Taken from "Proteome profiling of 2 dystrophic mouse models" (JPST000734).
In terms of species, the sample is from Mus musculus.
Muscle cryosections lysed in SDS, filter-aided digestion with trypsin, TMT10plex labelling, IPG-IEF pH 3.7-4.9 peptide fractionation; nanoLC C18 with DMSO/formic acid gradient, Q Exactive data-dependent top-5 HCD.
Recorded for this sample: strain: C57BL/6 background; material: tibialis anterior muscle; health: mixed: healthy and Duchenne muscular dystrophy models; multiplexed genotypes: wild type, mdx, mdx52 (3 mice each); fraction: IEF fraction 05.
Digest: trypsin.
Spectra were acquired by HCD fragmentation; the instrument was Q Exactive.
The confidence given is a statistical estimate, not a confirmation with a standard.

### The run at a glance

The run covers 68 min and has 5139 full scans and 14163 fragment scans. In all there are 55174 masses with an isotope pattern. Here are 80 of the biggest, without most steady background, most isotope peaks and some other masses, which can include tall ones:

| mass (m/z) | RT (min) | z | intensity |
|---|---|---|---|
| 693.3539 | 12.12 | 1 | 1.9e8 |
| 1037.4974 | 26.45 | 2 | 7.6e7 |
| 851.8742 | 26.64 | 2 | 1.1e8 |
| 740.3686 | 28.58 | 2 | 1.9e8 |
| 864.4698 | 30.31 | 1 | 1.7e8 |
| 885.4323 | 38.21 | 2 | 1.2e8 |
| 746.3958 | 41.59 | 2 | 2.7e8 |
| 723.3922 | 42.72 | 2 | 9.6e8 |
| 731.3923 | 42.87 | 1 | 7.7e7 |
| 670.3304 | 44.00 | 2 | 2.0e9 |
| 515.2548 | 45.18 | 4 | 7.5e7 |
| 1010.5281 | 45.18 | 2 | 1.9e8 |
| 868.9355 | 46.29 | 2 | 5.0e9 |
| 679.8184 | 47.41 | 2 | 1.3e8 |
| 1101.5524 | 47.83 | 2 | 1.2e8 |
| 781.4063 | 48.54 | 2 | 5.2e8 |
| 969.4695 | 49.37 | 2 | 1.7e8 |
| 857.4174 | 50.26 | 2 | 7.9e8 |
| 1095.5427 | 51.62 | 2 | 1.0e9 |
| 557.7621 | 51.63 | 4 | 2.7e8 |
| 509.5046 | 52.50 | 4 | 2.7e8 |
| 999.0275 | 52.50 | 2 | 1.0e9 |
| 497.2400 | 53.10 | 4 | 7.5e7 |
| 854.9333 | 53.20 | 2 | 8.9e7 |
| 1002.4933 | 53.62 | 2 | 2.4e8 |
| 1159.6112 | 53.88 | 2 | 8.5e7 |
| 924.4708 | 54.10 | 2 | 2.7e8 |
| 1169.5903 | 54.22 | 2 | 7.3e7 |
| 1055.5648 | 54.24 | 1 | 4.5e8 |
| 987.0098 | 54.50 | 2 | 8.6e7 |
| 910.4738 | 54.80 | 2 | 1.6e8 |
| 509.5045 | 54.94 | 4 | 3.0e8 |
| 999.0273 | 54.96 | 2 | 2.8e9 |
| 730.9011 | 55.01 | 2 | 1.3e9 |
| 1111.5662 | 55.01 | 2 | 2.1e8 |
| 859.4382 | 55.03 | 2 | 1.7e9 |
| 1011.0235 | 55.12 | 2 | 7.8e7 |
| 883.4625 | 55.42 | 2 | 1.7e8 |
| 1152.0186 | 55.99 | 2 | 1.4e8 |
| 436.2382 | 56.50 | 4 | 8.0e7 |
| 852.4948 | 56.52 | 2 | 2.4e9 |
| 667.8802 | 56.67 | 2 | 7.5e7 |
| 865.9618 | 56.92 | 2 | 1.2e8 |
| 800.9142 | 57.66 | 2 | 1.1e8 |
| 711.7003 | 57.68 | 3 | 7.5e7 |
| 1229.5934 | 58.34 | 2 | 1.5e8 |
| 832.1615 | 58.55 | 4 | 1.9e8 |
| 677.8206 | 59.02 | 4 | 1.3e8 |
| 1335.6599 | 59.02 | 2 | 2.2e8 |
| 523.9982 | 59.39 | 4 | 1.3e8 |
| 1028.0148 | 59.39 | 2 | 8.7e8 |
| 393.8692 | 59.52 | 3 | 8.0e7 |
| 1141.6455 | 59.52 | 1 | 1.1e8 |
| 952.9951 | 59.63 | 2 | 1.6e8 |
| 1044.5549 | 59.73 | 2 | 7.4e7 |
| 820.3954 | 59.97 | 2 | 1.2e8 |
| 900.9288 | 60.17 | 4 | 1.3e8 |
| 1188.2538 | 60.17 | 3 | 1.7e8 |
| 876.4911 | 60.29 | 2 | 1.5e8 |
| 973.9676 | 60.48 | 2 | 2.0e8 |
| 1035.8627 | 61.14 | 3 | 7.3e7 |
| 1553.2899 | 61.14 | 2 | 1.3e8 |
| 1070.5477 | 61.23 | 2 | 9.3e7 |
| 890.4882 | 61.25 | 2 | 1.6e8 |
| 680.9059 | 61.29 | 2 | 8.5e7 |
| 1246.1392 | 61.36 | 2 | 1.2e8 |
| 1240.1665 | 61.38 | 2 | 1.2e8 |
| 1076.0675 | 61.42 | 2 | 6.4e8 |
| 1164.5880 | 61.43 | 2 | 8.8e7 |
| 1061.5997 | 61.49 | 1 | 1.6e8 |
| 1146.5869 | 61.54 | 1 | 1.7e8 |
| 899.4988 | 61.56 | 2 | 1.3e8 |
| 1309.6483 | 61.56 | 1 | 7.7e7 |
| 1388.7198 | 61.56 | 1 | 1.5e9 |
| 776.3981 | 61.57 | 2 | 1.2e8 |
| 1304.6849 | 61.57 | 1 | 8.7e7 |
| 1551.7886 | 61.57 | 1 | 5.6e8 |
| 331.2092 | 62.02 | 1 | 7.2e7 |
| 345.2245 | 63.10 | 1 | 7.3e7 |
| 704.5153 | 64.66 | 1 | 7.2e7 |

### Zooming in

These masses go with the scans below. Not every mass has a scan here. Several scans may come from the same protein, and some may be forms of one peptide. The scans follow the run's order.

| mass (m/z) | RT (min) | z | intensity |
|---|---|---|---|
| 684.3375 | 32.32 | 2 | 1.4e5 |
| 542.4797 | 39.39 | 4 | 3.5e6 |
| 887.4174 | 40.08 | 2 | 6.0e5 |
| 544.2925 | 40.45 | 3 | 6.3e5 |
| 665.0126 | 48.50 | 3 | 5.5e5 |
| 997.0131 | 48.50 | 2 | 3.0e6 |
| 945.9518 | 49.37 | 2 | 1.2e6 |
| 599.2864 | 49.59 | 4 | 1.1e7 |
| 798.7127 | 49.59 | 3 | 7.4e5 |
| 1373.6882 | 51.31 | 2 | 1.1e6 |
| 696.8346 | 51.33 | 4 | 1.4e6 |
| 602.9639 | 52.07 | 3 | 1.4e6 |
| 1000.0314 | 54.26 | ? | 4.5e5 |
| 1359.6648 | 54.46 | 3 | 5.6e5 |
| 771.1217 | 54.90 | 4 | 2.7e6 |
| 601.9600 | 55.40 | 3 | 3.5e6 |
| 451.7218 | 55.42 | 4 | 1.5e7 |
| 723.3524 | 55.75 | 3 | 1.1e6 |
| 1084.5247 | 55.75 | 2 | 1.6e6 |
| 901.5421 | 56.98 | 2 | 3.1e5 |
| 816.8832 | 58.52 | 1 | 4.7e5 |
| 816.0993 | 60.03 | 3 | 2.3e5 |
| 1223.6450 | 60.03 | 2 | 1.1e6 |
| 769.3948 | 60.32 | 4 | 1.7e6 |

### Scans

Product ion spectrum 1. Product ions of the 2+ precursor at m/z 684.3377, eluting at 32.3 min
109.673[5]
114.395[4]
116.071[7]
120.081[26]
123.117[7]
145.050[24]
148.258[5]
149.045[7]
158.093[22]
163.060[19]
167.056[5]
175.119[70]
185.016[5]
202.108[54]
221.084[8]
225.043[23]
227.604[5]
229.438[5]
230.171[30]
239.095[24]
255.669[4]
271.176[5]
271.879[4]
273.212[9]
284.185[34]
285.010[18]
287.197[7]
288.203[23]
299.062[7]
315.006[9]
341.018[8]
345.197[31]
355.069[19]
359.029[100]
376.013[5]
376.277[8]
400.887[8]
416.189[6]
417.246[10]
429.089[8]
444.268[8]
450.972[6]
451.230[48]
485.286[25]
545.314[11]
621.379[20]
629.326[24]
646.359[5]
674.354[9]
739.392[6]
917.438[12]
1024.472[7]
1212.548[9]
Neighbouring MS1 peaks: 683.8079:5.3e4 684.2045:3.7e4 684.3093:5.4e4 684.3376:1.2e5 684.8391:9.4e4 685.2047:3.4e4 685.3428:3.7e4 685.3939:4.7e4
Best hit: [TMT6plex]-DVTEQDFER - firm, 98%
Labelled peaks: 175.119 y1, 451.230 y3, 345.197 b1, 230.171 cleaved tag, 120.081 imm F, 158.093 y1-17, 917.438 b6, 545.314 b3, 674.354 b4, 444.268 b2, 646.359 a4

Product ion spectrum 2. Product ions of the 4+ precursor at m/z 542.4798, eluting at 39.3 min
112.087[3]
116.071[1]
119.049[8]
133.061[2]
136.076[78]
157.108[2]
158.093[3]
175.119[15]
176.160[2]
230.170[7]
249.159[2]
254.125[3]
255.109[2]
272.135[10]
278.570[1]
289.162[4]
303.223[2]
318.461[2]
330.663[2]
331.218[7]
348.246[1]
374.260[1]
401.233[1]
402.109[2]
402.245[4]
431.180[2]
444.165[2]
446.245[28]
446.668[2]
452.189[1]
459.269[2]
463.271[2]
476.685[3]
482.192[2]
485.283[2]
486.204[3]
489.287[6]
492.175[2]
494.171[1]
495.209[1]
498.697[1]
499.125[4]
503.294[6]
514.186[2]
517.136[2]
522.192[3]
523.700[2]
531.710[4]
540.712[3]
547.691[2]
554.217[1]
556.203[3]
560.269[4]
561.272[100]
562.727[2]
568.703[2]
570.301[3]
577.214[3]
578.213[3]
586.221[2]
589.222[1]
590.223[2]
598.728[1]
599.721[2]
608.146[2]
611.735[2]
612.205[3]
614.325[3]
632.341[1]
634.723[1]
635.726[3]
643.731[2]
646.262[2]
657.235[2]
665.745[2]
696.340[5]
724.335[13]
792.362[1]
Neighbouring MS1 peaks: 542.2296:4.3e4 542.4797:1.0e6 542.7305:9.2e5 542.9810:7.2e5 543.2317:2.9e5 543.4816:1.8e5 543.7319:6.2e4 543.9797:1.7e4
Best hit: no confident match

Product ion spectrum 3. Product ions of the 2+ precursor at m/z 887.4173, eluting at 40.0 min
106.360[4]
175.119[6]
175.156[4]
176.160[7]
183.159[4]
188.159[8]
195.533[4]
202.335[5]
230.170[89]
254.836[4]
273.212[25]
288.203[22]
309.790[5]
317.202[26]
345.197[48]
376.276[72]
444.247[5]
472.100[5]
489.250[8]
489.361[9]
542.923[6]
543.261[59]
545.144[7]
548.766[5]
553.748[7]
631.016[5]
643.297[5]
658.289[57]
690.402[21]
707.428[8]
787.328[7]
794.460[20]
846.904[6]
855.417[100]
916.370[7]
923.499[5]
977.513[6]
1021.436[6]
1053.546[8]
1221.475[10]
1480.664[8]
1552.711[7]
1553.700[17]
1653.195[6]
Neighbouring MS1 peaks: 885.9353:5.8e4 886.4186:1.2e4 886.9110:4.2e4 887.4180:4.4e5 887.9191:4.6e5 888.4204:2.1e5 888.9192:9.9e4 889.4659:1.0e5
Best hit: [TMT6plex]-DM[Oxidation]DDEESW[Dioxidation]IK[TMT6plex] - good, 90%
Labelled peaks: 855.417 prec-64^2, 230.170 cleaved tag, 376.276 y1, 543.261 b3-64, 658.289 b4-64, 345.197 b1, 317.202 a1, 690.402 y3-17, 794.460 y4, 1221.475 b8-64, 489.361 y2, 707.428 y3, 916.370 b6-64, 787.328 b5-64, 923.499 y5

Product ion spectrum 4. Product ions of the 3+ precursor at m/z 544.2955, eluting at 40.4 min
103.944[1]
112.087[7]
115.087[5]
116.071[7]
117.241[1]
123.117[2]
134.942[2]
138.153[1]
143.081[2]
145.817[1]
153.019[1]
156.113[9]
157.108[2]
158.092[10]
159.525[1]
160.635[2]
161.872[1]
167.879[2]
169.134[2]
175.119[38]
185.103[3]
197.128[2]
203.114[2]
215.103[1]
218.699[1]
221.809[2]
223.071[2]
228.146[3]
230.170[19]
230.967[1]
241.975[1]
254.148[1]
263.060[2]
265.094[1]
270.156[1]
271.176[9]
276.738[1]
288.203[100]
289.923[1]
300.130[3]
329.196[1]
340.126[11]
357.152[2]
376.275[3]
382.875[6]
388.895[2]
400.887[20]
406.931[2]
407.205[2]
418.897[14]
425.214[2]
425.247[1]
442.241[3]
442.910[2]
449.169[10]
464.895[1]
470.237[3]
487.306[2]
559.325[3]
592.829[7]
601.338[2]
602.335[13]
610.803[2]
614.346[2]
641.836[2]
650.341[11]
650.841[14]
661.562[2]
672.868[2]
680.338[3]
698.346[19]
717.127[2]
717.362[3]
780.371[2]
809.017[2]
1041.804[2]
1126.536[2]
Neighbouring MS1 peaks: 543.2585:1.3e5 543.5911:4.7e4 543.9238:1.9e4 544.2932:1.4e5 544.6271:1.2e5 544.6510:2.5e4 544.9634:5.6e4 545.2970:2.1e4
Best hit: no confident match

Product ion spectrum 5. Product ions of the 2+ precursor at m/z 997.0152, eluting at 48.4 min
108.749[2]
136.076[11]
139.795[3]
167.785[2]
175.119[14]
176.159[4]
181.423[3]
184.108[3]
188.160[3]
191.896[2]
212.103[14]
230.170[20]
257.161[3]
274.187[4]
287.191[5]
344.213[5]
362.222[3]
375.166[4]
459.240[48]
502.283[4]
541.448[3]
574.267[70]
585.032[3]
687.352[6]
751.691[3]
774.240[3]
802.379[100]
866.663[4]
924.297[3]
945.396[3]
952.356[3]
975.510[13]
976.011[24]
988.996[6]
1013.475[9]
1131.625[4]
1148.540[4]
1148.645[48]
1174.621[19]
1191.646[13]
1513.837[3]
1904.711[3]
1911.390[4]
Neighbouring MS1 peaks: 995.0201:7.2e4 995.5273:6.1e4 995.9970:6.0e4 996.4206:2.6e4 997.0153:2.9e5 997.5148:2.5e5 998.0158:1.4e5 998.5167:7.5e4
Best hit: [TMT6plex]-GGDDLDPN[Deamidated]YVLSSRVR - good, 90%
Labelled peaks: 802.379 b6, 574.267 b4, 459.240 b3, 230.170 cleaved tag, 1174.621 y10-17, 175.119 y1, 1191.646 y10, 136.076 imm Y, 687.352 b5, 344.213 b2, 287.191 b1, 274.187 y2, 257.161 y2-17

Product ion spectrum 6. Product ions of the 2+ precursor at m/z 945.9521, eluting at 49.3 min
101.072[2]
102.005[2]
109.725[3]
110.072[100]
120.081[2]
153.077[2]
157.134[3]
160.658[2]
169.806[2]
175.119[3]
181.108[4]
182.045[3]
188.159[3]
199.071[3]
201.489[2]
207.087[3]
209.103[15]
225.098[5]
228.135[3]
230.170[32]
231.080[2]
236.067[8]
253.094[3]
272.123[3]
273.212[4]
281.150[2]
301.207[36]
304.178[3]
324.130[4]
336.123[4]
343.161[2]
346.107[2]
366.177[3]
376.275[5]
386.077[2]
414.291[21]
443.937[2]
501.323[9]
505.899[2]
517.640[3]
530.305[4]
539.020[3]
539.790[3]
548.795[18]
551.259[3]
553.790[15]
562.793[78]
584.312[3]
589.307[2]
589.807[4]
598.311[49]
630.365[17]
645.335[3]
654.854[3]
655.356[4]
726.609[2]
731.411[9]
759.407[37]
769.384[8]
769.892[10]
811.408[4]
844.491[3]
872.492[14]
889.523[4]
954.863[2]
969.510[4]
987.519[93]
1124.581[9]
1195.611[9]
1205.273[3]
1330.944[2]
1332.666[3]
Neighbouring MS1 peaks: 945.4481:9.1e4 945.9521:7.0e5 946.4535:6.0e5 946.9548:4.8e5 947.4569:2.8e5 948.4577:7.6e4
Best hit: [TMT6plex]-AISEELDHALNDM[Oxidation]TS - firm, 99%
Labelled peaks: 110.072 imm H, 987.519 b7, 562.793 b8^2, 598.311 b9^2, 759.407 b5, 301.207 b1, 230.170 cleaved tag, 414.291 b2, 630.365 b4, 209.103 internal-HA, 553.790 b8-18^2, 872.492 b6, 769.892 b12^2 13C, 731.411 a5, 1195.611 b9, 1124.581 b8, 501.323 b3, 769.384 b12^2, 225.098 internal-DH-28, 655.356 b10^2 13C, 181.108 internal-HA-28, 273.212 a1, 969.510 b7-18, 324.130 internal-DHA, 336.123 y3-18, 844.491 a6, 253.094 internal-DH, 228.135 internal-LN, 366.177 internal-LDH, 654.854 b10^2, 343.161 internal-LND, 589.307 b9-18^2

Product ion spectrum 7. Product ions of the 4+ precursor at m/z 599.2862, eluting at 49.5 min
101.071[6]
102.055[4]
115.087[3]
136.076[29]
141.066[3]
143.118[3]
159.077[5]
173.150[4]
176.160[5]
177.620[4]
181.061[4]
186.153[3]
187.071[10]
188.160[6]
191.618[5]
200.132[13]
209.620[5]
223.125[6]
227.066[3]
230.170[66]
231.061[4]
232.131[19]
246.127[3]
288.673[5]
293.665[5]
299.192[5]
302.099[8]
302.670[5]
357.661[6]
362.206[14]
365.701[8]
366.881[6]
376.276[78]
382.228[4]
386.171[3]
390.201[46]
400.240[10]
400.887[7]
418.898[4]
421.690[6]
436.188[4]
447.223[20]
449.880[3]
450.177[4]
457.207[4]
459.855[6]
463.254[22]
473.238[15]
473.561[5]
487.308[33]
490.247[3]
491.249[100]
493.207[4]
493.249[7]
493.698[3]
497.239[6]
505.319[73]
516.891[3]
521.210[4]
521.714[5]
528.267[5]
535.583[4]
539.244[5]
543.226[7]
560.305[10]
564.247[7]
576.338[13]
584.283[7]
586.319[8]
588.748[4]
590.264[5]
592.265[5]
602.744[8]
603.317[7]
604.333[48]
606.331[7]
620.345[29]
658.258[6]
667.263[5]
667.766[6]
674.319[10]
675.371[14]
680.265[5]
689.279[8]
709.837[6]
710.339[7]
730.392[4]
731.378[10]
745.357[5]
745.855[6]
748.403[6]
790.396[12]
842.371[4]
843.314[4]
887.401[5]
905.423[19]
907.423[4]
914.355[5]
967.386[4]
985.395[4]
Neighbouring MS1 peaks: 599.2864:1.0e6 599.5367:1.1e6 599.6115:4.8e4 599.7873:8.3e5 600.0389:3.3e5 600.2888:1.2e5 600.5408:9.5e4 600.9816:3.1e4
Best hit: [TMT6plex]-C[Carbamidomethyl]TLADDAAYEVAVQDEK[TMT6plex] plus a calcium ion in place of two protons (+37.947 Da), site not determined - good, 90%
Labelled peaks: 491.249 b2, 376.276 y1, 505.319 y2, 230.170 cleaved tag, 604.333 b3, 390.201 b1, 487.308 y2-18, 620.345 y3, 136.076 imm Y, 463.254 a2, 905.423 b6, 473.238 b2-18, 362.206 a1, 675.371 b4, 576.338 a3, 790.396 b5, 187.071 internal-AD, 674.319 y9^2, 731.378 y4-17, 365.701 y4-18^2, 586.319 b3-18, 302.099 internal-ADD, 603.317 y3-17, 710.339 y10^2 13C, 745.855 y11^2 13C, 748.403 y4, 709.837 y10^2, 101.071 imm Q, 745.357 y11^2, 159.077 internal-AD-28, 231.061 internal-DD, 102.055 imm E, 730.392 y4-18

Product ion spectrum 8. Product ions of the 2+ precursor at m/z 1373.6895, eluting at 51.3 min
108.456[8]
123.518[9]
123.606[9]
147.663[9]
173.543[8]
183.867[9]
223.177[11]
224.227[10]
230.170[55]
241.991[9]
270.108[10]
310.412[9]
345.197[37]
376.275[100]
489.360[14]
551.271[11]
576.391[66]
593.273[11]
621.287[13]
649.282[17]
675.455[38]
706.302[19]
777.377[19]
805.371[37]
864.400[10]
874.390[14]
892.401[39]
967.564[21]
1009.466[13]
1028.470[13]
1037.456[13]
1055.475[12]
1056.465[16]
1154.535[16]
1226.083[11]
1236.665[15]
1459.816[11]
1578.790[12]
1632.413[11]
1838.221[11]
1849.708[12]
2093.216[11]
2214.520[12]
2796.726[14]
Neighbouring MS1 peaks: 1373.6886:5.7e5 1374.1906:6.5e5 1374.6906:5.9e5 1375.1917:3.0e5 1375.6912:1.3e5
Best hit: [TMT6plex]-DGSC[Carbamidomethyl]GVSYVVQEPGDYEVSIK[TMT6plex] - firm, 99%
Labelled peaks: 376.275 y1, 576.391 y3, 230.170 cleaved tag, 892.401 b7, 675.455 y4, 345.197 b1, 805.371 b6, 967.564 y6, 777.377 a6, 706.302 b5, 649.282 b4, 1154.535 b9, 1236.665 y9, 874.390 b7-18, 489.360 y2, 1037.456 b8-18, 621.287 a4, 270.108 internal-PGD

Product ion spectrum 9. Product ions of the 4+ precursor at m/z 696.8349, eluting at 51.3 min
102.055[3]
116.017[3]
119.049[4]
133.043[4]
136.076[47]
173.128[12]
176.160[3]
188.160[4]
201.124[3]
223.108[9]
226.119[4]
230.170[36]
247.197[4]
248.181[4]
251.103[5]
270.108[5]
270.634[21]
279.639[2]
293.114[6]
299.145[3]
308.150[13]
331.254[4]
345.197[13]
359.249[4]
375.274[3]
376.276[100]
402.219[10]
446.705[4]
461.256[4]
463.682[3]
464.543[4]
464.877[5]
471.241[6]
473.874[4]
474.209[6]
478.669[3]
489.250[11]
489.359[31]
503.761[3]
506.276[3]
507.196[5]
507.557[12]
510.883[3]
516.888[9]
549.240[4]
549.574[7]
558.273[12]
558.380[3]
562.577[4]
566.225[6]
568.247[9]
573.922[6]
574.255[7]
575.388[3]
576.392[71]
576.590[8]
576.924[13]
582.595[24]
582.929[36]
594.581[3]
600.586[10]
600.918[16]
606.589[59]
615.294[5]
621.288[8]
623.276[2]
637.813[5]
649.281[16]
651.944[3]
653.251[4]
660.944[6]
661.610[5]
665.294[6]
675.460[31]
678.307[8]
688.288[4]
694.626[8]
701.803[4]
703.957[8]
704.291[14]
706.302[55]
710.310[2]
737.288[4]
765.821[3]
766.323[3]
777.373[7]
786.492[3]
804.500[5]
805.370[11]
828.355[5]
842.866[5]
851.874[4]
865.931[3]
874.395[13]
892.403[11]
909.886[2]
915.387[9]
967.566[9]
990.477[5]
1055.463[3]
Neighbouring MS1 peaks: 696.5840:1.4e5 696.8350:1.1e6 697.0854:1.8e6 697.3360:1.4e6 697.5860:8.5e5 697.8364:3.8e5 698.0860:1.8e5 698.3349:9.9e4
Compared with scan 8, the neutral mass is about 37.95 Da heavier. Recurring here: that scan's b5, b6, b7, y1, y2, y3, y4 and y6.
Best hit: [TMT6plex]-DGSC[Carbamidomethyl]GVSYVVQEPGDYEVSIK[TMT6plex] and a calcium ion in place of two protons (+37.947 Da), position not fixed by the fragments - good, 90%
Labelled peaks: 376.276 y1, 576.392 y3, 706.302 b5, 136.076 imm Y, 230.170 cleaved tag, 675.460 y4, 489.359 y2, 649.281 b4, 345.197 b1, 874.395 b7-18, 173.128 internal-SI-28, 892.403 b7, 489.250 b3, 805.370 b6, 402.219 b2, 223.108 internal-SY-28, 967.566 y6, 678.307 a5, 621.288 a4, 777.373 a6, 293.114 internal-YE, 471.241 b3-18, 251.103 internal-SY, 804.500 y5, 270.108 internal-PGD, 990.477 y15^2, 133.043 imm C(cam), 461.256 a3, 359.249 y1-17, 688.288 b5-18, 1055.463 b8, 786.492 y5-18, 201.124 internal-SI, 558.380 y3-18, 102.055 imm E

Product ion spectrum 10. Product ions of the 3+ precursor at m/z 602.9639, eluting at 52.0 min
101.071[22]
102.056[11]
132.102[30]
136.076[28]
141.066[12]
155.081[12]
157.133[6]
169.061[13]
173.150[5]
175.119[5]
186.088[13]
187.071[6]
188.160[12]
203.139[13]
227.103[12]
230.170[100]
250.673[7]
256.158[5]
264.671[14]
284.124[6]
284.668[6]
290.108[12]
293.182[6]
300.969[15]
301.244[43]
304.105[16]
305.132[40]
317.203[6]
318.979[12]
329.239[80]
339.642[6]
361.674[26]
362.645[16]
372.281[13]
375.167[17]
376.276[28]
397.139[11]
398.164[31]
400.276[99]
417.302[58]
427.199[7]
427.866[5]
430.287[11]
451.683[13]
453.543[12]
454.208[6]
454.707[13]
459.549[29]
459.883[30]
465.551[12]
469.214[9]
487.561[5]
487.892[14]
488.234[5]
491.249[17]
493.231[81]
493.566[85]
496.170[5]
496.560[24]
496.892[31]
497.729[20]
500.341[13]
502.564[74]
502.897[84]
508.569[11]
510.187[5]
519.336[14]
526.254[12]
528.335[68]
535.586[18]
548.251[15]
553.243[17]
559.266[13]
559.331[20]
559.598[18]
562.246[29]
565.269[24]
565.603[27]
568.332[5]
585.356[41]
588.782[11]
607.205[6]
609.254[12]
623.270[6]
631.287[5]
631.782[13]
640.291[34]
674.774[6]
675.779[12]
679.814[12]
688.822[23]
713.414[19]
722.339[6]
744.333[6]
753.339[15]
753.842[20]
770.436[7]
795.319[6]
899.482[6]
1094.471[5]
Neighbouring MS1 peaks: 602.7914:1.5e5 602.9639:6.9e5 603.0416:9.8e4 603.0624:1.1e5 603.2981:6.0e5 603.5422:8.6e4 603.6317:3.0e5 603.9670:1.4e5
Best hit: [TMT6plex]-VAQGQGEGEVGPEVAL with a potassium ion in place of a proton (+37.956 Da) (unlocalised) - good, 90%
Labelled peaks: 230.170 cleaved tag, 400.276 b2, 329.239 b1, 528.335 b3, 301.244 a1, 585.356 b4, 132.102 y1, 101.071 imm Q, 713.414 b5, 548.251 y5-18, 500.341 a3, 203.139 y2, 372.281 a2, 102.056 imm E, 770.436 b6, 899.482 b7, 1094.471 y11, 568.332 b4-17

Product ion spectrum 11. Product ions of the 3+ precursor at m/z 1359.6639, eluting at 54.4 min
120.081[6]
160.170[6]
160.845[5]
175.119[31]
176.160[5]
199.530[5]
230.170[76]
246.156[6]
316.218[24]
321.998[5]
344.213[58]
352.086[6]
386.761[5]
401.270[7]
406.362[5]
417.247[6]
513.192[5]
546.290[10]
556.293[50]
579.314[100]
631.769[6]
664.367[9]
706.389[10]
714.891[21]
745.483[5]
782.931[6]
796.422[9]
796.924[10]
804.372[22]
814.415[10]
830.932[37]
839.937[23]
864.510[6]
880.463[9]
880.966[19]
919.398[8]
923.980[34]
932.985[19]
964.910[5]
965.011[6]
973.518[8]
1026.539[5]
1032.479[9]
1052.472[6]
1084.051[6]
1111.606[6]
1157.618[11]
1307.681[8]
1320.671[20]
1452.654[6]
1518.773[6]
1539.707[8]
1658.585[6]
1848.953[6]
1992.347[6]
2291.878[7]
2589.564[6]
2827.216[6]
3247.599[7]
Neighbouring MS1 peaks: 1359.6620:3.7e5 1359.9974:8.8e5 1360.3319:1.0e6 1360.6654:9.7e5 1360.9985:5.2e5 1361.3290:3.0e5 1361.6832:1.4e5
Best hit: [TMT6plex]-NPDK[TMT6plex]EDLGTYSVSVSDTDGVSSSFVLDEEELER - tentative, 45%; [TMT6plex]-NPDK[TMT6plex]EDIGTYSVSVSDTDGVSSSFVLDEEELER - tentative, 45%
Mass alone cannot separate the I and L versions.
Labelled peaks, assuming the first: 579.314 b6^2, 230.170 cleaved tag, 344.213 b1, 556.293 b3, 830.932 b11-18^2, 923.980 b13-18^2, 175.119 y1, 316.218 a1, 839.937 b11^2, 804.372 y6, 714.891 b9^2, 880.966 b12-17^2, 932.985 b13^2, 1157.618 b6, 796.924 b10^2 13C, 814.415 internal-PDK[TMT6plex]ED, 546.290 y4, 1032.479 y8, 796.422 b10^2, 664.367 b8^2, 880.463 b12-18^2, 1539.707 y13, 919.398 y7, 973.518 b14-18^2, 120.081 imm F, 417.247 y3

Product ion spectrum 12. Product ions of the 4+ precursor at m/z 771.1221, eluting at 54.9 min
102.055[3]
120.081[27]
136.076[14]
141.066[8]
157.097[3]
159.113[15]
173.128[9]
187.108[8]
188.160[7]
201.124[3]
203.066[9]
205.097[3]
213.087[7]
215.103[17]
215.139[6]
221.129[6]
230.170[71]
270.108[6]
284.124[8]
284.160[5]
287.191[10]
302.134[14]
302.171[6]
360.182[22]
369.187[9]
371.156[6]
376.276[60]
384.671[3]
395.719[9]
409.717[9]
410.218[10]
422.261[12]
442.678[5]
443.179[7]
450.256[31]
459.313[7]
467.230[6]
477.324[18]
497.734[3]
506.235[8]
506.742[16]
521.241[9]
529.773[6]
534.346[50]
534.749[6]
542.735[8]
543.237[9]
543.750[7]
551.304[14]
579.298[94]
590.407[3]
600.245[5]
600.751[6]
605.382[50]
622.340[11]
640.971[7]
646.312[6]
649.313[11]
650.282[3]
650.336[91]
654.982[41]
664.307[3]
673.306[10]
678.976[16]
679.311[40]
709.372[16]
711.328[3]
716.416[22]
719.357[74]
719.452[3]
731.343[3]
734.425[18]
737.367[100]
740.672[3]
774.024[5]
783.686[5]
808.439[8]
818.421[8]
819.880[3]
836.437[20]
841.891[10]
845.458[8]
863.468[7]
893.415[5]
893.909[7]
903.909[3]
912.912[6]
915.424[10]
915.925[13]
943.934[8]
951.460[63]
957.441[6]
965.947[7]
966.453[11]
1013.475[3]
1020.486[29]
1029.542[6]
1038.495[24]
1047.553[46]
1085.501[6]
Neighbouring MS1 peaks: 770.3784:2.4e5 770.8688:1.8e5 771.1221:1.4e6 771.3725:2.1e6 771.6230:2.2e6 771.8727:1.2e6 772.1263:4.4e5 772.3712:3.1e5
Best hit: [TMT6plex]-GYEASVDSLTFGAVTGPDPSEEAGTK[TMT6plex], carrying a calcium ion in place of two protons (+37.947 Da) at an undetermined site - good, 90%
Labelled peaks: 737.367 b5, 579.298 b3, 650.336 b4, 719.357 b5-18, 230.170 cleaved tag, 951.460 b7, 376.276 y1, 605.382 y4, 534.346 y3, 1047.553 y8, 450.256 b2, 1020.486 b8-18, 120.081 imm F, 1038.495 b8, 716.416 y5-18, 836.437 b6, 734.425 y5, 477.324 y2, 215.103 internal-VD, 709.372 a5, 159.113 internal-SV-28, 302.134 internal-SVD, 136.076 imm Y, 551.304 a3, 915.925 y16^2 13C, 422.261 a2, 966.453 y17^2 13C, 622.340 a4, 841.891 y15^2, 287.191 b1, 915.424 y16^2, 173.128 internal-SL-28, 203.066 internal-DS, 808.439 a6, 845.458 y6-18, 187.108 internal-SV, 818.421 b6-18, 284.124 internal-SVD-18, 443.179 internal-PSEE, 965.947 y17^2, 863.468 y6, 459.313 y2-18, 957.441 y17-17^2, 1029.542 y8-18, 215.139 internal-LT, 302.171 internal-SLT, 284.160 internal-SLT-18, 102.055 imm E, 201.124 internal-SL, 205.097 internal-FG

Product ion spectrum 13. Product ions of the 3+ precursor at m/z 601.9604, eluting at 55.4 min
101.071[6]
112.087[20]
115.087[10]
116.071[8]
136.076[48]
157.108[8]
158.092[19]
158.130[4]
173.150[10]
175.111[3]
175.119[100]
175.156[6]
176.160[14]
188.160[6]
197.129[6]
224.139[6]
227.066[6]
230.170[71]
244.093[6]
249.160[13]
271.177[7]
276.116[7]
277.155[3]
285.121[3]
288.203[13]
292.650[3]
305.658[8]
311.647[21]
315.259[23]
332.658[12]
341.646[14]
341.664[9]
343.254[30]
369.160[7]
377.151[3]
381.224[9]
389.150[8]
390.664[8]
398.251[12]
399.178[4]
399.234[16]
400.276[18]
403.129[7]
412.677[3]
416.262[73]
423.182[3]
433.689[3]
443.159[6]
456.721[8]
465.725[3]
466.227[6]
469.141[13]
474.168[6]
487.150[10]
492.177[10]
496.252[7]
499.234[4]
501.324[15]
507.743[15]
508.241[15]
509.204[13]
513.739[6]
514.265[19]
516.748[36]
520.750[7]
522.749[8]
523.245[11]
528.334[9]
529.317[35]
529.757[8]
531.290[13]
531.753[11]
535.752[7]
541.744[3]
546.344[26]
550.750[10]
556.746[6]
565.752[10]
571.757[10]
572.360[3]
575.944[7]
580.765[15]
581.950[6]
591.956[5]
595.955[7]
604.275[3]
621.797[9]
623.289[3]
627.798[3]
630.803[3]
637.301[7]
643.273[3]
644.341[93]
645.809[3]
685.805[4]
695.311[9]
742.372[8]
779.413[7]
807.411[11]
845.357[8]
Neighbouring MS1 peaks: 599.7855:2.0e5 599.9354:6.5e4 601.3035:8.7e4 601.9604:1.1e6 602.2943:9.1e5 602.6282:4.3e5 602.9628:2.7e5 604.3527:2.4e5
Best hit: [TMT6plex]-IGEDYISDLDQLR plus a calcium ion in place of two protons (+37.947 Da), site not determined - good, 90%
Labelled peaks: 175.119 y1, 644.341 b4, 416.262 y3, 230.170 cleaved tag, 136.076 imm Y, 529.317 b3, 343.254 b1, 315.259 a1, 112.087 imm R-17, 514.265 y4-17, 158.092 y1-17, 400.276 b2, 399.234 y3-17, 501.324 a3, 580.765 y9^2, 288.203 y2, 531.290 y4, 249.160 internal-YI-28, 398.251 y3-18, 807.411 b5, 571.757 y9-18^2, 157.108 y1-18, 390.664 y6-17^2, 779.413 a5, 595.955 prec-18^3, 271.177 y2-17, 244.093 internal-DQ, 101.071 imm Q, 499.234 y8^2, 399.178 y6^2, 277.155 internal-YI, 433.689 y7-18^2

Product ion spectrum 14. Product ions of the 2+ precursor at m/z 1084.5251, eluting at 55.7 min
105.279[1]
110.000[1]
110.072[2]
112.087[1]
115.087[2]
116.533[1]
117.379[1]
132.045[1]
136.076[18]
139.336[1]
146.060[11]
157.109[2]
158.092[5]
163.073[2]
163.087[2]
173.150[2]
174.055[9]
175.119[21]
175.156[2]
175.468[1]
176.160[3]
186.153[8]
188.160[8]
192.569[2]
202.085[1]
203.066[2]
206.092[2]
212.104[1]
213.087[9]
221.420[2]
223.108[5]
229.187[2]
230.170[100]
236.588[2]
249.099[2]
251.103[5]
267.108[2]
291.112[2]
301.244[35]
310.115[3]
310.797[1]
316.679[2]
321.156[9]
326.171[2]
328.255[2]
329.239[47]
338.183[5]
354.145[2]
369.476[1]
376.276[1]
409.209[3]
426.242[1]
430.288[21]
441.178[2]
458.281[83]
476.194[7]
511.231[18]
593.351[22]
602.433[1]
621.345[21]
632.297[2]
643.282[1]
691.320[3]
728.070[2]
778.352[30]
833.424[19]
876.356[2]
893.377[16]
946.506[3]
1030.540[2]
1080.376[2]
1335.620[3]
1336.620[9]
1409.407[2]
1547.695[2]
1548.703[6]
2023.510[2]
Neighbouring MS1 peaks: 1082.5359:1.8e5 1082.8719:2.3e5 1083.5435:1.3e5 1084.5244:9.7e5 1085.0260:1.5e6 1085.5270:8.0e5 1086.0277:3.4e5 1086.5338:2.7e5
Best hit: [TMT6plex]-VEYPDLTIDDSYW[Trp->Kynurenin]YR - good, 90%
Labelled peaks: 230.170 cleaved tag, 458.281 b2, 329.239 b1, 301.244 a1, 778.352 y5, 593.351 a3, 621.345 b3, 430.288 a2, 175.119 y1, 833.424 b5, 136.076 imm Y, 511.231 y3-17, 893.377 y6, 321.156 y2-17, 213.087 internal-PD, 158.092 y1-17, 223.108 internal-SY-28, 251.103 internal-SY, 338.183 y2, 946.506 b6, 1335.620 y10, 691.320 y4, 1547.695 y12, 326.171 internal-PDL, 354.145 internal-YW[Trp->Kynurenin], 876.356 y6-17, 203.066 internal-DS, 157.109 y1-18, 441.178 internal-SYW[Trp->Kynurenin], 112.087 imm R-17

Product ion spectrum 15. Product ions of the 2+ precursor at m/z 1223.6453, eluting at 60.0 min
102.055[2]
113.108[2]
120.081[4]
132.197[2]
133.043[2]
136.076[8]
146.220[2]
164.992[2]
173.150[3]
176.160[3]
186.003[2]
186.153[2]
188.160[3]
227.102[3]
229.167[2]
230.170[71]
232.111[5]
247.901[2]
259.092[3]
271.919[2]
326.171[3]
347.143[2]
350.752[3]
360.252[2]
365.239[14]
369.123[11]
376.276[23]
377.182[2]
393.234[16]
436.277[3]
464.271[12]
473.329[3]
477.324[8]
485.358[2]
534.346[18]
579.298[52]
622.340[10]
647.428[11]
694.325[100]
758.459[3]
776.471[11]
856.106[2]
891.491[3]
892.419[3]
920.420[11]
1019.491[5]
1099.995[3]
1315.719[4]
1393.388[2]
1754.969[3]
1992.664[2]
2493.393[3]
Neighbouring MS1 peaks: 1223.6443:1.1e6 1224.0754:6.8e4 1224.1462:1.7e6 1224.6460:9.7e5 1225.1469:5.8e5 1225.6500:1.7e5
Best hit: [TMT6plex]-YADDPEVLFYLDELGTK[TMT6plex] - firm, 99%
Labelled peaks: 694.325 b4, 230.170 cleaved tag, 579.298 b3, 376.276 y1, 534.346 y3, 393.234 b1, 365.239 a1, 464.271 b2, 647.428 y4, 920.420 b6, 776.471 y5, 477.324 y2, 136.076 imm Y, 1019.491 b7, 120.081 imm F, 326.171 internal-PEV, 758.459 y5-18, 227.102 internal-PE, 891.491 y6, 436.277 a2, 892.419 a6, 102.055 imm E

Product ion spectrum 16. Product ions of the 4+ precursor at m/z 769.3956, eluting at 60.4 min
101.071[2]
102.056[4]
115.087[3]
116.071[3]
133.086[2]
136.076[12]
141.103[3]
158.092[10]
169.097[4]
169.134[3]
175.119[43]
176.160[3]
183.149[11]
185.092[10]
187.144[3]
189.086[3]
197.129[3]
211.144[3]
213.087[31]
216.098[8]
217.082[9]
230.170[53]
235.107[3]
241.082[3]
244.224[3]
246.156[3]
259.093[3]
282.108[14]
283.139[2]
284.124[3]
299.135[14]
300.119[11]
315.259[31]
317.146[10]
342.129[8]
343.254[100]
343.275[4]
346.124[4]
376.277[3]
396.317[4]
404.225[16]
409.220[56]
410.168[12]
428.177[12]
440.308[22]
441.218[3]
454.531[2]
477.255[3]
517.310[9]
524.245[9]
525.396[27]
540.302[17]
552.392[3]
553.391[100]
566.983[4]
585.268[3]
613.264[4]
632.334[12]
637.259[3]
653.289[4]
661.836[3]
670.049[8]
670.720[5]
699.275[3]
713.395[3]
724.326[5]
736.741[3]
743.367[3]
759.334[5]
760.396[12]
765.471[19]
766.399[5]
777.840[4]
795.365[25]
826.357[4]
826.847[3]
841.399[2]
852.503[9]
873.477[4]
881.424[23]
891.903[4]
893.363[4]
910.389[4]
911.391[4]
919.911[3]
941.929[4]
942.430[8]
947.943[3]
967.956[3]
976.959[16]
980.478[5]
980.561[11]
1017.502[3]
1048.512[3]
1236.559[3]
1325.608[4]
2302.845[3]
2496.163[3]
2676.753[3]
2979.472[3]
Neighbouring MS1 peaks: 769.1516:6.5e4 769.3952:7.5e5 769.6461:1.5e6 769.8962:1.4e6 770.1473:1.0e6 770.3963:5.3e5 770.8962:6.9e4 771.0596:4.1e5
Best hit: [TMT6plex]-LPIPDSQVLTINPALPVEDAAEDYAR with a calcium ion in place of two protons (+37.947 Da) (unlocalised) - good, 90%
Labelled peaks: 553.391 b3, 343.254 b1, 409.220 y3, 230.170 cleaved tag, 175.119 y1, 213.087 internal-PD, 315.259 a1, 525.396 a3, 795.365 y7, 440.308 b2, 765.471 b5, 282.108 internal-PDS-18, 136.076 imm Y, 428.177 internal-PDSQ, 183.149 internal-PI-28, 300.119 internal-PDS, 980.561 b7, 185.092 internal-PD-28, 158.092 y1-17, 524.245 y4, 852.503 b6, 942.430 y17^2 13C, 216.098 internal-SQ, 724.326 y6, 169.097 internal-PA, 777.840 y14^2, 826.357 y15-17^2, 102.056 imm E, 941.929 y17^2, 653.289 y5, 910.389 y8, 893.363 y8-17, 169.134 internal-PV-28, 235.107 internal-YA, 246.156 y2, 637.259 y11^2, 211.144 internal-PI, 141.103 internal-PA-28, 197.129 internal-PV, 101.071 imm Q, 283.139 internal-NPA

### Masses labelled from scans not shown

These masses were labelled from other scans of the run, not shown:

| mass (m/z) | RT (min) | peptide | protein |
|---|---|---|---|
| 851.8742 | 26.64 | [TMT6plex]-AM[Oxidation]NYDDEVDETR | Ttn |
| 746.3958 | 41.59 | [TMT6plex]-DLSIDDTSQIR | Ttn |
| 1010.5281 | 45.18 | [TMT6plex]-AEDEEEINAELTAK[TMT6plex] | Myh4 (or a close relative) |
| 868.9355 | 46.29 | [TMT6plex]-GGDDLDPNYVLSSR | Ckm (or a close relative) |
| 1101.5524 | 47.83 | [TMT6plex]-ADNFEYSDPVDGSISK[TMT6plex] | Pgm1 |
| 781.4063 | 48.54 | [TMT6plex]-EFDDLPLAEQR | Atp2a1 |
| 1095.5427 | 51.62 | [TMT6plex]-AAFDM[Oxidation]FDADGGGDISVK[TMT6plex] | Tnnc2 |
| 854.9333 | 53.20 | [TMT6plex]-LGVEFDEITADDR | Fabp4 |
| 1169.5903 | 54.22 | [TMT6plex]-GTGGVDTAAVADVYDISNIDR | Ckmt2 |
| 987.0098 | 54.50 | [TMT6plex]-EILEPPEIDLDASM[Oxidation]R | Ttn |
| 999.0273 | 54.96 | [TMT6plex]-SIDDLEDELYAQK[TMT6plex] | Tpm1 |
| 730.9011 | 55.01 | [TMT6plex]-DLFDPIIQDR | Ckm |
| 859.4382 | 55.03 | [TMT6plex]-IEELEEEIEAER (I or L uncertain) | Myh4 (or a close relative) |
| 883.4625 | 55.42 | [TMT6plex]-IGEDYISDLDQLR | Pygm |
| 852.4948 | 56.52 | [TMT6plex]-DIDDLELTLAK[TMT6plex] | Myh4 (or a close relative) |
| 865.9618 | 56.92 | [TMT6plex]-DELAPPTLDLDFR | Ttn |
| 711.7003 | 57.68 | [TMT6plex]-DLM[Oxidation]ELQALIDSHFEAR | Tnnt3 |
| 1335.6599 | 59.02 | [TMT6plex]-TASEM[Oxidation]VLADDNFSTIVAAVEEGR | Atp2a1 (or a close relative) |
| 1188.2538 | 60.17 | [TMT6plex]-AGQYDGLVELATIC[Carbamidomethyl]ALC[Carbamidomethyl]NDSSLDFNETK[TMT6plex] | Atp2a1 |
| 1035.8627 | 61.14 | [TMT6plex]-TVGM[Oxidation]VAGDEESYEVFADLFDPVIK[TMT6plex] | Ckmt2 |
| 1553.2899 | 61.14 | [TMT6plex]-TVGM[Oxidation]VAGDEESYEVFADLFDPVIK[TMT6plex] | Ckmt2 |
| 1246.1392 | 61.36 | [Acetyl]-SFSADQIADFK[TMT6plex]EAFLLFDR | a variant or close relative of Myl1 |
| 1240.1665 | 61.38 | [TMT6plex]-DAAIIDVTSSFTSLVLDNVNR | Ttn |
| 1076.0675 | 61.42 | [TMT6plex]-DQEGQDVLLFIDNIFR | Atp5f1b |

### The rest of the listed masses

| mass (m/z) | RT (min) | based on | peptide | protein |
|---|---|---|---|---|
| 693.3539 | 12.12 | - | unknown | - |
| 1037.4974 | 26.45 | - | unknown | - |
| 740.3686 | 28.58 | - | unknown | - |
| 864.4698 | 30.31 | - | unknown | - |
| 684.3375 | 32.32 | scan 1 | [TMT6plex]-DVTEQDFER | Col6a6 |
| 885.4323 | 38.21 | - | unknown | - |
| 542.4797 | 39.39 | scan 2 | unknown | - |
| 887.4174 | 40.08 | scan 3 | [TMT6plex]-DM[Oxidation]DDEESW[Dioxidation]IK[TMT6plex] | Sptan1 |
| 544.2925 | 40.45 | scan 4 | unknown | - |
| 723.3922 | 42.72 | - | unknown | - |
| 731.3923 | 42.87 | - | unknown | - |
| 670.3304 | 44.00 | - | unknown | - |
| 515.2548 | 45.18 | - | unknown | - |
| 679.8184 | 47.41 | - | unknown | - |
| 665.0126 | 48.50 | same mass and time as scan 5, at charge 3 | [TMT6plex]-GGDDLDPN[Deamidated]YVLSSRVR | Ckm (or a close relative) |
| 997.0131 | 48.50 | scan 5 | [TMT6plex]-GGDDLDPN[Deamidated]YVLSSRVR | Ckm (or a close relative) |
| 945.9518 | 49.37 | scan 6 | [TMT6plex]-AISEELDHALNDM[Oxidation]TS | Tpm1 |
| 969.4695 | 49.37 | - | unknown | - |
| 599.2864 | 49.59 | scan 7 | [TMT6plex]-C[Carbamidomethyl]TLADDAAYEVAVQDEK[TMT6plex] with a calcium ion in place of two protons (+37.947 Da) (unlocalised) | Mybpc2 |
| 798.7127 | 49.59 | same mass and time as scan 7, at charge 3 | [TMT6plex]-C[Carbamidomethyl]TLADDAAYEVAVQDEK[TMT6plex] plus a calcium ion in place of two protons (+37.947 Da), site not determined | Mybpc2 |
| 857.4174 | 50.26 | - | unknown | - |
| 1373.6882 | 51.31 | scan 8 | [TMT6plex]-DGSC[Carbamidomethyl]GVSYVVQEPGDYEVSIK[TMT6plex] | Flnc |
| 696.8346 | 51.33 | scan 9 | [TMT6plex]-DGSC[Carbamidomethyl]GVSYVVQEPGDYEVSIK[TMT6plex] with a calcium ion in place of two protons (+37.947 Da); the site is not settled | Flnc |
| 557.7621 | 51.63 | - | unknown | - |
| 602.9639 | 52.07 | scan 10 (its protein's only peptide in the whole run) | [TMT6plex]-VAQGQGEGEVGPEVAL with a potassium ion in place of a proton (+37.956 Da); the site is not settled | Ndufb7 (rests on one peptide) |
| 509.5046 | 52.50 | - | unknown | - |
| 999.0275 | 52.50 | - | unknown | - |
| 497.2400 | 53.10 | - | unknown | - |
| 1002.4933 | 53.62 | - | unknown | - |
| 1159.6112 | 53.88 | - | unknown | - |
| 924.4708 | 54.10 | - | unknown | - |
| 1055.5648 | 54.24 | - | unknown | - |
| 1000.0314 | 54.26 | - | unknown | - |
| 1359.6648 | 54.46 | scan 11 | [TMT6plex]-NPDK[TMT6plex]EDLGTYSVSVSDTDGVSSSFVLDEEELER (I or L uncertain) | Myom2 |
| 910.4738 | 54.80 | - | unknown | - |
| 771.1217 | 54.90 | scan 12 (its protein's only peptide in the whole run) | [TMT6plex]-GYEASVDSLTFGAVTGPDPSEEAGTK[TMT6plex] + a calcium ion in place of two protons (+37.947 Da) (site open) | Tgm2 (rests on one peptide) |
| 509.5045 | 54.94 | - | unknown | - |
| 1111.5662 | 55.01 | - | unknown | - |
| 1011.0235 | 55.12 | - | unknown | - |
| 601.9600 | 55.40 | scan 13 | [TMT6plex]-IGEDYISDLDQLR, carrying a calcium ion in place of two protons (+37.947 Da) at an undetermined site | Pygm |
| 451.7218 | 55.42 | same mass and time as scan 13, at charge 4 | [TMT6plex]-IGEDYISDLDQLR + a calcium ion in place of two protons (+37.947 Da) (site open) | Pygm |
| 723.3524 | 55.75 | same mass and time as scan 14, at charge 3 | [TMT6plex]-VEYPDLTIDDSYW[Trp->Kynurenin]YR | Lama2 |
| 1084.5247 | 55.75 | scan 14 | [TMT6plex]-VEYPDLTIDDSYW[Trp->Kynurenin]YR | Lama2 |
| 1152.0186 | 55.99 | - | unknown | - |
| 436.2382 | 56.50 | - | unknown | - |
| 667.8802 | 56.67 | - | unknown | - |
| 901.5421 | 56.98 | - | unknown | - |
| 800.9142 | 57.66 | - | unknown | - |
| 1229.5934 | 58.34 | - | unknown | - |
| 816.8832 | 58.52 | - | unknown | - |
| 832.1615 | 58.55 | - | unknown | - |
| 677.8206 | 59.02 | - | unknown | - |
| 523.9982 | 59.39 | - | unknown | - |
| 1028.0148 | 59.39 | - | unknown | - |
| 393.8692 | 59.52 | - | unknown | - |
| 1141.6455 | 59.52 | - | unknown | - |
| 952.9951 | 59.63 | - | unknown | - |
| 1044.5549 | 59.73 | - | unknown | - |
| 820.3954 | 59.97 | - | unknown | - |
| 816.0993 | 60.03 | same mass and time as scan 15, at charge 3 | [TMT6plex]-YADDPEVLFYLDELGTK[TMT6plex] | Col6a6 |
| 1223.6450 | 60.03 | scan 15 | [TMT6plex]-YADDPEVLFYLDELGTK[TMT6plex] | Col6a6 |
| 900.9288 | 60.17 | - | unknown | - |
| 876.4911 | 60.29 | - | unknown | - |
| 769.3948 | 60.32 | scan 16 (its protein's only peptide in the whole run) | [TMT6plex]-LPIPDSQVLTINPALPVEDAAEDYAR with a calcium ion in place of two protons (+37.947 Da) (unlocalised) | Pgls (rests on one peptide) |
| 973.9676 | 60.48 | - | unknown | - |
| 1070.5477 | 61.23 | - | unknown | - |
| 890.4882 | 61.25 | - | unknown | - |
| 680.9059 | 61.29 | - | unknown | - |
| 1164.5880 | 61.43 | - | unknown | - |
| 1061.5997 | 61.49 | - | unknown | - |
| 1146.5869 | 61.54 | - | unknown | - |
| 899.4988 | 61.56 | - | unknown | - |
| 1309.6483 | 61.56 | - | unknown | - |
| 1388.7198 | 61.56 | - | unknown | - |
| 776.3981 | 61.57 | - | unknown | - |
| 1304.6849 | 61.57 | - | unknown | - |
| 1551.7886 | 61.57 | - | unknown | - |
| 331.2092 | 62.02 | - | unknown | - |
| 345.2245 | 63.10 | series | probably an ethoxylated polymer, in a series with steps of C2H4O | - |
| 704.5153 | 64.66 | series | probably an ethoxylated polymer, in a series with steps of C2H4O | - |

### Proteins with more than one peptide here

- Scans 1 and 15: 2 peptides of Collagen alpha-6(VI) chain (Col6a6, Q8C6K9). These scans cover residues 852-868 and 1766-1774 of its 2265 residues.